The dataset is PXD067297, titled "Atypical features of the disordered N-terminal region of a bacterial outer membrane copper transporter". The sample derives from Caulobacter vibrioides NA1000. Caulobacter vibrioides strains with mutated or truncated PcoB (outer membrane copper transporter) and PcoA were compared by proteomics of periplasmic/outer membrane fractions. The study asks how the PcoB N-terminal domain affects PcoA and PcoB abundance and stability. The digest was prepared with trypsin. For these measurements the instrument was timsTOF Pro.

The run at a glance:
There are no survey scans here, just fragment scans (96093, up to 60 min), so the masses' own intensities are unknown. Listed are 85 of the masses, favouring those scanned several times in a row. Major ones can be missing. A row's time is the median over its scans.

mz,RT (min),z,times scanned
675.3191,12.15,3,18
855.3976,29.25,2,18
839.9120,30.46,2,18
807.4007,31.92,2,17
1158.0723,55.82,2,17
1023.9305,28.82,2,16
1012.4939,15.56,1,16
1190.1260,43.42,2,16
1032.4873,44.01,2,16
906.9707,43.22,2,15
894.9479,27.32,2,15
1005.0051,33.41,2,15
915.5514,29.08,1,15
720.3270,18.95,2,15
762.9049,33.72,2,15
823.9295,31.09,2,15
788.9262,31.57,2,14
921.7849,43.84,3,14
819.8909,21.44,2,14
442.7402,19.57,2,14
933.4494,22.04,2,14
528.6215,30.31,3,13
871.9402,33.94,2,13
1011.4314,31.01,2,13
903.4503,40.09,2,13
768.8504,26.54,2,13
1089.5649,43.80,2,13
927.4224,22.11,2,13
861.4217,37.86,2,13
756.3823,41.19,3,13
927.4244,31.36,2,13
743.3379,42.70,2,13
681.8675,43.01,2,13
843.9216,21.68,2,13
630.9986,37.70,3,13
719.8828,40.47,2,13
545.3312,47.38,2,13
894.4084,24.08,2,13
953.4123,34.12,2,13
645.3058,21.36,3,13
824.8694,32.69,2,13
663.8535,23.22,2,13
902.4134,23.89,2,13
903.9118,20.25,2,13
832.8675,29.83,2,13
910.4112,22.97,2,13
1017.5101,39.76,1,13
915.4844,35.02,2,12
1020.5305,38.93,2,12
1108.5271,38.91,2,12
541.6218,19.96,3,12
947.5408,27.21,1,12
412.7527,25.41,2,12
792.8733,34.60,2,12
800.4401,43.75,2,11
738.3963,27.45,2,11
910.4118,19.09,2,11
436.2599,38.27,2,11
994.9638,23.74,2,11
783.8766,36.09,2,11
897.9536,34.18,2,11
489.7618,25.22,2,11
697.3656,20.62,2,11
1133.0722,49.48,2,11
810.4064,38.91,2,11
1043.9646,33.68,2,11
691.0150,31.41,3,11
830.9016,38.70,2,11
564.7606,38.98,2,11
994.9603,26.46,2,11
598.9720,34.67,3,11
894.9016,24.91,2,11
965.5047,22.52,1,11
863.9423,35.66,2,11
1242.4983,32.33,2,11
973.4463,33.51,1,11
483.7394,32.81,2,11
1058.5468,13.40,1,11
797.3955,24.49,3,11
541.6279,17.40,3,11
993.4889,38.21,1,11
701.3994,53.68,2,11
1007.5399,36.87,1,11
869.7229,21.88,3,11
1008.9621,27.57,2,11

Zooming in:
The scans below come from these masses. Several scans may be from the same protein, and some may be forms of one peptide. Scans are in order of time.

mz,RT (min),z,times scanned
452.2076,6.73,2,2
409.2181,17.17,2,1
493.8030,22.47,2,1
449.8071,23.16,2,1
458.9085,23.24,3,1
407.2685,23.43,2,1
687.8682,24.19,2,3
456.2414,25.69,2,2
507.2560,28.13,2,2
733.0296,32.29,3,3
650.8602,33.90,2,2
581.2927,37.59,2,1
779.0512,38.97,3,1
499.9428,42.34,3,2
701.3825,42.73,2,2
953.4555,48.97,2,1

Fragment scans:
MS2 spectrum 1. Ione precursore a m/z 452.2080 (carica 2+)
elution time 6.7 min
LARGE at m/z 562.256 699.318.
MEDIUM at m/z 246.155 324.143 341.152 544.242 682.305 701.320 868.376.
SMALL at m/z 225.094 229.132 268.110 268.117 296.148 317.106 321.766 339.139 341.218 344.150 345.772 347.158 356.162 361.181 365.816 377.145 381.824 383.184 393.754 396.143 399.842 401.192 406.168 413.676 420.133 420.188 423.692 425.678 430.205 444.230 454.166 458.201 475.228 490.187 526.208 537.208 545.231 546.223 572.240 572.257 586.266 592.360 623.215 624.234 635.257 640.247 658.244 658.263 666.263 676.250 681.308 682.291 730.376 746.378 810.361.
Assigned peaks:
246.155 y2 +AR
361.181 y3 +D
475.228 y4 +N
562.256 y5 +S
699.318 y6 +H
423.692 y7++ +F
658.263 b6
229.132 y2-NH3
344.150 y3-NH3
458.201 y4-NH3
544.242 y5-H2O
545.231 y5-NH3
681.308 y6-H2O
682.291 y6-NH3
341.152 y6-H2O++
324.143 b3-H2O
526.208 b5-NH3
640.247 b6-H2O
317.106 int. SND
339.139 int. HSN
454.166 int. HSND
What it could be:
* GFHSNDAR [99%]
From: TonB-dependent receptor (CCNA_01203, A0A0H3C6R8)

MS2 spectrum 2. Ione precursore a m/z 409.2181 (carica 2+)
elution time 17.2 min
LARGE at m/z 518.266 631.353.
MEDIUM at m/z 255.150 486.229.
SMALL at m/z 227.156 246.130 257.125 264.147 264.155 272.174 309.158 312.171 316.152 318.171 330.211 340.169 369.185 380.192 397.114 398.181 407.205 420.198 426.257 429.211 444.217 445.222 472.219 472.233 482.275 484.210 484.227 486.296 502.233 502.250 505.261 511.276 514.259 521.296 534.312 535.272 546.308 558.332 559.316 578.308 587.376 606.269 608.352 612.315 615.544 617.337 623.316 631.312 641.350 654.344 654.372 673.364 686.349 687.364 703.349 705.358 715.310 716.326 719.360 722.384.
Assigned peaks:
518.266 y5
631.353 y6 +I
444.217 y4-NH3
272.174 a2
257.125 int. GQA
What it could be:
* WIGQASR [75%]
From: GTPase Era (era, B8H630), if the peptide is right

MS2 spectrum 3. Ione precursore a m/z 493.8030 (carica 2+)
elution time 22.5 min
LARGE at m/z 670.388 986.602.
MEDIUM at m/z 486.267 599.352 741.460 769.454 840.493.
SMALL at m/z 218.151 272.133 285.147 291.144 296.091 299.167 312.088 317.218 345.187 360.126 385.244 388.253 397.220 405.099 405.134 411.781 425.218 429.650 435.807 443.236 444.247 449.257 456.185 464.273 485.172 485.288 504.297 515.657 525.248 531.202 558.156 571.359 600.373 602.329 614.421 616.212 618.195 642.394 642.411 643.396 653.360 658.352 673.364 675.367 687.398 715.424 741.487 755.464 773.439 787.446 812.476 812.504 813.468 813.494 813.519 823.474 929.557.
Assigned peaks:
218.151 y2 +AK
317.218 y3 +V
388.253 y4 +A
614.421 y6 +LL
272.133 b2 +RD
486.267 b4 +TL
599.352 b5 +L
670.388 b6 +A
769.454 b7 +V
840.493 b8 +A
812.476 y8-H2O
813.468 y8-NH3
653.360 b6-NH3
823.474 b8-NH3
345.187 a3
571.359 a5
642.394 a6
741.460 a7
812.504 a8
485.288 precursor-NH3++
986.602 precursor
What it could be:
* RDTLLAVAK [99%]
From: GTPase Era (era, B8H630)

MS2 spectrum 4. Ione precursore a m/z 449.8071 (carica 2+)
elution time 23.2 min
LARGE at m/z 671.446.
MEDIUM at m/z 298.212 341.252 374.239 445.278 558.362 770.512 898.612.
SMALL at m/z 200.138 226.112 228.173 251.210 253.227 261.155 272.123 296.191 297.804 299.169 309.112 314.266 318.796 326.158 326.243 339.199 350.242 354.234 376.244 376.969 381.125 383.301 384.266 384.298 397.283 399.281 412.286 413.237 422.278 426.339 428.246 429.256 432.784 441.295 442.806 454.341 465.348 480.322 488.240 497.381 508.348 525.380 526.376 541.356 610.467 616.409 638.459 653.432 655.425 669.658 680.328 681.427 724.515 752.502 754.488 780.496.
Assigned peaks:
261.155 y2 +NK
374.239 y3 +L
445.278 y4 +A
558.362 y5 +L
671.446 y6 +I
770.512 y7 +V
228.173 b2 +KV
341.252 b3 +I
454.341 b4 +L
525.380 b5 +A
638.459 b6 +L
752.502 b7 +N
428.246 y4-NH3
508.348 b5-NH3
497.381 a5
610.467 a6
441.295 precursor-NH3++
898.612 precursor
298.212 int. ILA
299.169 int. ALN
326.243 int. VIL
397.283 int. VILA
What it could be:
* KVILALNK [99%]
From: GTPase Era (era, B8H630)

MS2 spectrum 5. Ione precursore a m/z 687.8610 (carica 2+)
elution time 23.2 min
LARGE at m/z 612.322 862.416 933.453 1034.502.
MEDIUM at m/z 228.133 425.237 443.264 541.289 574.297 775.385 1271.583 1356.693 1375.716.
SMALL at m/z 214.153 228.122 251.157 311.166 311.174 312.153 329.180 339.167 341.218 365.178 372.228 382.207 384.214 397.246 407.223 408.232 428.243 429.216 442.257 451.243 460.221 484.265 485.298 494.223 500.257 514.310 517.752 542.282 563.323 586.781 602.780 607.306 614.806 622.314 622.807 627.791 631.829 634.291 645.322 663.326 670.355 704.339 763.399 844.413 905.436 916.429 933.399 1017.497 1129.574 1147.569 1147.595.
Assigned peaks:
484.265 y4
541.289 y5 +G
612.322 y6 +A
775.385 y7 +Y
862.416 y8 +S
933.453 y9 +A
1034.502 y10 +T
517.752 y10++
1147.595 y11 +L
574.297 y11++
228.133 b2 +LN
341.218 b3 +L
763.399 b7
1129.574 b11
844.413 y8-H2O
916.429 y9-NH3
622.314 y12-H2O++
622.807 y12-NH3++
425.237 b4-NH3
311.174 int. NLT-H2O
329.180 int. NLT
What it could be:
* LNLTASYAGTHAR [99%]
From: TonB-dependent receptor (CCNA_01203, A0A0H3C6R8)

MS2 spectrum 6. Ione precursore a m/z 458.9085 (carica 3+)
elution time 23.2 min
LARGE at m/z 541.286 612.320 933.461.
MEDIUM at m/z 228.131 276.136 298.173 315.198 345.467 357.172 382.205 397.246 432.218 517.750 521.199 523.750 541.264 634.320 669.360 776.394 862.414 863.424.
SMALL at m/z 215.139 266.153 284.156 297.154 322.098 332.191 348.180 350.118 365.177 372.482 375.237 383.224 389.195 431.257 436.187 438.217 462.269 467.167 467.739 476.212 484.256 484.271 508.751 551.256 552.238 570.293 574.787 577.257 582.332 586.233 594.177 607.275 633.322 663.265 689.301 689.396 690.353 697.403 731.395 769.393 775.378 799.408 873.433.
The same neutral mass as scan 5, in a different charge state and at about the same time. The peaks in common include scan 5's b2, y4, y5, y6, y7, y8, y9 and y10++.
Assigned peaks:
484.256 y4
541.286 y5 +G
612.320 y6 +A
775.378 y7 +Y
862.414 y8 +S
933.461 y9 +A
517.750 y10++ +T
228.131 b2 +LN
508.751 y10-H2O++
582.332 b6-H2O
873.433 b9-H2O
What it could be:
* LNLTASYAGTHAR [99%]
From: TonB-dependent receptor (CCNA_01203, A0A0H3C6R8)

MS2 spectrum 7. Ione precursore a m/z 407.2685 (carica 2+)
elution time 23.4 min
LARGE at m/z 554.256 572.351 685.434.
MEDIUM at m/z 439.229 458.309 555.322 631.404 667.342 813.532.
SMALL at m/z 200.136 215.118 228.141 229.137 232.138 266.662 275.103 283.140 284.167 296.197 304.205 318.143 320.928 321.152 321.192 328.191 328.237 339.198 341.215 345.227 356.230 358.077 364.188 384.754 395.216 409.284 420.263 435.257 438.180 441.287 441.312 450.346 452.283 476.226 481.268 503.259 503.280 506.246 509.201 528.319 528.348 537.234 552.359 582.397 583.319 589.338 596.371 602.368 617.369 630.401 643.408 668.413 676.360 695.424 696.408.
Assigned peaks:
232.138 y2 +GR
345.227 y3 +L
458.309 y4 +L
572.351 y5 +N
685.434 y6 +I
356.230 b3 +KIN
582.397 b5 +LL
215.118 y2-NH3
441.287 y4-NH3
555.322 y5-NH3
668.413 y6-NH3
339.198 b3-NH3
452.283 b4-NH3
328.237 a3
813.532 precursor
341.215 int. INL
What it could be:
* KINLLGR [99%]
From: TonB-dependent receptor (CCNA_01203, A0A0H3C6R8)

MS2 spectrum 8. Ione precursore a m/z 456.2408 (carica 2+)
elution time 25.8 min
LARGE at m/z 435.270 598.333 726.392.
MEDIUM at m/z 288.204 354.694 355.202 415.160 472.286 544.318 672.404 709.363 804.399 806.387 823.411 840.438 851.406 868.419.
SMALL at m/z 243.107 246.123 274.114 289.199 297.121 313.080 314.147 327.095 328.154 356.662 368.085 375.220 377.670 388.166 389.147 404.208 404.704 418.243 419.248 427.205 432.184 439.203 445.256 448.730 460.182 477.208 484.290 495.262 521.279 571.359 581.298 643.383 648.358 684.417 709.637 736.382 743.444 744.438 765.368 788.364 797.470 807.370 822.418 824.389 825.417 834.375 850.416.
Assigned peaks:
288.204 y2 +LR
435.270 y3 +F
598.333 y4 +Y
726.392 y5 +Q
840.438 y6 +N
314.147 b3 +ANQ
477.208 b4 +Y
418.243 y3-NH3
581.298 y4-NH3
709.363 y5-NH3
823.411 y6-NH3
297.121 b3-NH3
460.182 b4-NH3
243.107 int. NQ
What it could be:
* ANQYFLR [99%]
From: TonB-dependent receptor (CCNA_01203, A0A0H3C6R8)

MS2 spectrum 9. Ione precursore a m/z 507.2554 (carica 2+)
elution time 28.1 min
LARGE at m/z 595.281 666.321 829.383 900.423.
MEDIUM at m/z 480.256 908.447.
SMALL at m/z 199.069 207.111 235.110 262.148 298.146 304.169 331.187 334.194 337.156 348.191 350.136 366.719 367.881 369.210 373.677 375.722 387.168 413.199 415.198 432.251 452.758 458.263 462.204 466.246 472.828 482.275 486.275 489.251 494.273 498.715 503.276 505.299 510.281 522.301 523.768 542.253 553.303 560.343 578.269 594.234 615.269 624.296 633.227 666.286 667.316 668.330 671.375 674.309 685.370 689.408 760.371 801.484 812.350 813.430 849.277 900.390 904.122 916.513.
Assigned peaks:
262.148 y2 +SR
480.256 y4 +FA
595.281 y5 +D
298.146 y5++
666.321 y6 +A
829.383 y7 +Y
415.198 y7++
900.423 y8 +A
348.191 b3 +IAY
812.350 y7-NH3
350.136 int. YAD
What it could be:
* IAYADFASR [99%]
From: TonB-dependent receptor (CCNA_01203, A0A0H3C6R8)

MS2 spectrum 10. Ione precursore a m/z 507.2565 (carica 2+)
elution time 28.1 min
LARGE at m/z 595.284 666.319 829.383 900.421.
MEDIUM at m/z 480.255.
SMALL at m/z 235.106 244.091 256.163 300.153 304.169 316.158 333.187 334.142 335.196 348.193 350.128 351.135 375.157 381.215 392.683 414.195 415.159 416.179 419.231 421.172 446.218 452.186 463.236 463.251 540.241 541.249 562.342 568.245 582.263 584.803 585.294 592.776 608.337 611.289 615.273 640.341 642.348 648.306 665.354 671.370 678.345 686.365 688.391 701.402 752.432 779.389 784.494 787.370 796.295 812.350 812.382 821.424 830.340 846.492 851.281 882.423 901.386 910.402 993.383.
The same precursor as scan 9 and at about the same time. The peaks in common include that scan's b3, y4, y5, y6, y7 and y8.
Assigned peaks:
333.187 y3 +ASR
480.255 y4 +F
595.284 y5 +D
666.319 y6 +A
829.383 y7 +Y
900.421 y8 +A
348.193 b3 +IAY
419.231 b4 +A
316.158 y3-NH3
648.306 y6-H2O
812.350 y7-NH3
235.106 int. AY
334.142 int. ADF
421.172 int. AYAD
What it could be:
* IAYADFASR [99%]
From: TonB-dependent receptor (CCNA_01203, A0A0H3C6R8)

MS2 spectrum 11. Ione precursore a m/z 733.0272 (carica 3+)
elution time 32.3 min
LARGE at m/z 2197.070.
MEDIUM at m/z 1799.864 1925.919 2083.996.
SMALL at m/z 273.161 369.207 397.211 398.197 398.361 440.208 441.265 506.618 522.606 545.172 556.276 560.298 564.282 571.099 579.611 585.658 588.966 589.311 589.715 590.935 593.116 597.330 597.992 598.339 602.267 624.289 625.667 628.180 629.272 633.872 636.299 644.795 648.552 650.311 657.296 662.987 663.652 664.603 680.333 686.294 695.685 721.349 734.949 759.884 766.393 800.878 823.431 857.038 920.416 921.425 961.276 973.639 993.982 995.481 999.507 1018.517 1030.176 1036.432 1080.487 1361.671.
Assigned peaks:
597.330 y5
1018.517 y8 +HFH
1361.671 y11 +EDV
993.982 y18++
662.987 y18+++
2083.996 y19 +P
397.211 b4
680.333 b7 +PAD
1080.487 b11
800.878 b15++
1925.919 b18 +PVE
2197.070 precursor
What it could be:
* LPGEPADGVEDVHFHPVEPR [90%]
From: TonB-dependent receptor (CCNA_01203, A0A0H3C6R8)

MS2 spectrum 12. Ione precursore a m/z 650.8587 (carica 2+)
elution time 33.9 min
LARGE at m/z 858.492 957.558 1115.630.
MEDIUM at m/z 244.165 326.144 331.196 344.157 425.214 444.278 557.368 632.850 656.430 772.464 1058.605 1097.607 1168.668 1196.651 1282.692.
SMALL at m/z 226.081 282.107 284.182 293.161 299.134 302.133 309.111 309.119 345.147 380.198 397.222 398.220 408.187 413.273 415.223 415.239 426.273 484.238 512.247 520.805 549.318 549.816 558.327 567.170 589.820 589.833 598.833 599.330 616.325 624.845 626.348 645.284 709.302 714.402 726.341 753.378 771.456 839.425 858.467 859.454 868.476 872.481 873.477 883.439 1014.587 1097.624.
Assigned peaks:
244.165 y2 +PK
331.196 y3 +S
444.278 y4 +L
557.368 y5 +L
656.430 y6 +V
771.456 y7 +D
858.492 y8 +S
957.558 y9 +V
1058.605 y10 +T
1115.630 y11 +G
558.327 y11++
344.157 b4
645.284 b7 +VSD
426.273 y4-H2O
520.805 y10-H2O++
1097.624 y11-H2O
549.318 y11-H2O++
549.816 y11-NH3++
1168.668 y12-H2O
226.081 b3-NH3
326.144 b4-H2O
425.214 b5-H2O
512.247 b6-H2O
726.341 b8-H2O
839.425 b9-H2O
302.133 int. VSD
413.273 int. VLLS
What it could be:
* NAGTVSDVLLSPK [99%]
From: TonB-dependent receptor (CCNA_01203, A0A0H3C6R8)

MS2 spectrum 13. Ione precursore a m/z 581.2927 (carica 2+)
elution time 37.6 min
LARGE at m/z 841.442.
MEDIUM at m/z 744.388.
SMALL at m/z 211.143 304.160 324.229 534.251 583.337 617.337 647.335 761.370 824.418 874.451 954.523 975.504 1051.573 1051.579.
Assigned peaks:
761.370 y7
874.451 y8 +L
975.504 y9 +T
What it could be:
* WTLGQGWSAR [90%]
From: TonB-dependent receptor (CCNA_01203, A0A0H3C6R8)

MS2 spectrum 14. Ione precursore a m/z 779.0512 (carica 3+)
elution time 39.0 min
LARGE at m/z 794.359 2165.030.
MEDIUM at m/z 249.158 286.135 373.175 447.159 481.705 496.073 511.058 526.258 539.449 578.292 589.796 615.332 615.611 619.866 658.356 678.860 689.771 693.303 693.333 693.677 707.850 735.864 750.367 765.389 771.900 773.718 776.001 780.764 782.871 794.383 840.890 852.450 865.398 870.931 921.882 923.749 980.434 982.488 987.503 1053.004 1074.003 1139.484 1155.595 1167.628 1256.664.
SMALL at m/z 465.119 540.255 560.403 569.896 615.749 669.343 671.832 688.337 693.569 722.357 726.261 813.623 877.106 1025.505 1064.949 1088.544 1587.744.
Assigned peaks:
578.292 y6
693.303 y7 +D
794.359 y8 +T
865.398 y9 +A
980.434 y10 +D
540.255 y11++ +V
782.871 y15++
1025.505 y20++
2165.030 y21 +D
286.135 b3 +AVD
373.175 b4 +S
1155.595 b11
1256.664 b12 +T
735.864 b14++ +VD
481.705 y10-H2O++
1074.003 y21-H2O++
870.931 b17-NH3++
What it could be:
* AVDSGLLDRLDTVDATDGGTTSR [98%]
From: TonB-dependent receptor (CCNA_01203, A0A0H3C6R8)

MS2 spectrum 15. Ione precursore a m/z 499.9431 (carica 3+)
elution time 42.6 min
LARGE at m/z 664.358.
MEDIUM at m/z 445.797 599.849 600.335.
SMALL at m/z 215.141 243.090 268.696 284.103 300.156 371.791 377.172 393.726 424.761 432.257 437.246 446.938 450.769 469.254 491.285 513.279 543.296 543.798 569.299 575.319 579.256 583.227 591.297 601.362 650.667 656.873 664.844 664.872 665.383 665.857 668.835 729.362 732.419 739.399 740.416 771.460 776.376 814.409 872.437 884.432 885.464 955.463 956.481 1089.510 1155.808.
Assigned peaks:
393.726 y6++
543.296 y9++ +LAD
599.849 y10++ +L
664.358 y11++ +E
300.156 b3 +GIE
884.432 y7-NH3
955.463 y8-NH3
543.798 y9++ 13C
What it could be:
* GIELLADWRPTAR [90%]
From: TonB-dependent receptor (CCNA_01203, A0A0H3C6R8)

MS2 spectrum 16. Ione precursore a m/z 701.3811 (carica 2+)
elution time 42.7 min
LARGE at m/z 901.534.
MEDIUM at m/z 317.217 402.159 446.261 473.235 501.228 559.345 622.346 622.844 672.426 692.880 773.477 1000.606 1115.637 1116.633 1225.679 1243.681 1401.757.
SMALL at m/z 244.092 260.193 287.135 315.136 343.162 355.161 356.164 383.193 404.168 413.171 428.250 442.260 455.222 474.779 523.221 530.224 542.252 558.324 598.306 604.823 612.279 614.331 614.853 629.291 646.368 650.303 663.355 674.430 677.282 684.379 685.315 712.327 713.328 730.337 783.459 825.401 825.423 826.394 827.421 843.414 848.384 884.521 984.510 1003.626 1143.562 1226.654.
Assigned peaks:
260.193 y2 +LK
317.217 y3 +G
446.261 y4 +E
559.345 y5 +I
672.426 y6 +I
773.477 y7 +T
901.534 y8 +Q
1000.606 y9 +V
1115.637 y10 +D
558.324 y10++
1243.681 y11 +Q
622.346 y11++
287.135 b3 +SAQ
402.159 b4 +D
501.228 b5 +V
629.291 b6 +Q
730.337 b7 +T
843.414 b8 +I
428.250 y4-H2O
884.521 y8-NH3
442.260 y8-H2O++
1225.679 y11-H2O
1226.654 y11-NH3
712.327 b7-H2O
825.401 b8-H2O
826.394 b8-NH3
473.235 a5
692.880 precursor-NH3++
1401.757 precursor
244.092 int. QD
343.162 int. QDV
What it could be:
* SAQDVQTIIEGLK [99%]
From: GTPase Era (era, B8H630)

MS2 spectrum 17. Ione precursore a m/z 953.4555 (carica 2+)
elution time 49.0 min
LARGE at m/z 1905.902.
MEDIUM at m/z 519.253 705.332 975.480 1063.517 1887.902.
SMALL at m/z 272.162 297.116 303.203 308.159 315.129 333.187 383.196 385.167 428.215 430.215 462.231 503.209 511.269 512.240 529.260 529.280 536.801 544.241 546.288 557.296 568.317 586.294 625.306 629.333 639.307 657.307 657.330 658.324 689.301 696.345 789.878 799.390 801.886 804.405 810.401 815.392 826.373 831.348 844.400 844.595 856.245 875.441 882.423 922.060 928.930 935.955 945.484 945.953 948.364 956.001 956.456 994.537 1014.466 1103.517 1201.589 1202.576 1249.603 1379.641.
Assigned peaks:
333.187 y3 +ASR
462.231 y4 +E
519.253 y5 +G
705.332 y6 +W
804.405 y7 +V
875.441 y8 +A
1063.517 y10 +ST
1249.603 y11 +W
625.306 y11++
315.129 b3 +QDA
428.215 b4 +L
529.260 b5 +T
657.330 b6 +Q
1201.589 b11
297.116 b3-H2O
512.240 b5-NH3
639.307 b6-H2O
826.373 b7-NH3
1014.466 b9-NH3
1905.902 precursor
272.162 int. TAV
529.280 int. LTQW
What it could be:
* QDALTQWSTAVWGEASR [99%]
From: TonB-dependent receptor (CCNA_01203, A0A0H3C6R8)

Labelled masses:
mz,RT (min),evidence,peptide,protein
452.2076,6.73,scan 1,GFHSNDAR,TonB-dependent receptor (A0A0H3C6R8)
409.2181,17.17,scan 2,WIGQASR (uncertain),"era, if the peptide is right"
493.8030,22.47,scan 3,RDTLLAVAK,era
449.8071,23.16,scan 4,KVILALNK,era
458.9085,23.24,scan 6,LNLTASYAGTHAR,TonB-dependent receptor (A0A0H3C6R8)
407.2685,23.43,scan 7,KINLLGR,TonB-dependent receptor (A0A0H3C6R8)
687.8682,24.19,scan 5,LNLTASYAGTHAR,TonB-dependent receptor (A0A0H3C6R8)
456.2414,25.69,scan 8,ANQYFLR,TonB-dependent receptor (A0A0H3C6R8)
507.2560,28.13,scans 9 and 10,IAYADFASR,TonB-dependent receptor (A0A0H3C6R8)
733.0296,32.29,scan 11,LPGEPADGVEDVHFHPVEPR,TonB-dependent receptor (A0A0H3C6R8)
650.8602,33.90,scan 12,NAGTVSDVLLSPK,TonB-dependent receptor (A0A0H3C6R8)
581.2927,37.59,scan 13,WTLGQGWSAR,TonB-dependent receptor (A0A0H3C6R8)
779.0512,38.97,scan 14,AVDSGLLDRLDTVDATDGGTTSR,TonB-dependent receptor (A0A0H3C6R8)
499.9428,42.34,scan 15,GIELLADWRPTAR,TonB-dependent receptor (A0A0H3C6R8)
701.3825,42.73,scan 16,SAQDVQTIIEGLK,era
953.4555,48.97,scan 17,QDALTQWSTAVWGEASR,TonB-dependent receptor (A0A0H3C6R8)

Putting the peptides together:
- Scans 1, 5, 6, 7, 8, 9, 10, 11, 12, 13, 14, 15 and 17: 11 peptides of TonB-dependent receptor (CCNA_01203, A0A0H3C6R8). These scans cover residues 48-56, 82-88, 208-214, 241-263, 324-333, 362-378, 405-417, 437-444, 515-540 and 631-650 of its 660 residues.
- Scans 3, 4 and 16: 3 peptides of GTPase Era (era, B8H630). These scans cover residues 117-129, 134-141 and 147-155 of its 316 residues. Scan 2 may belong here too.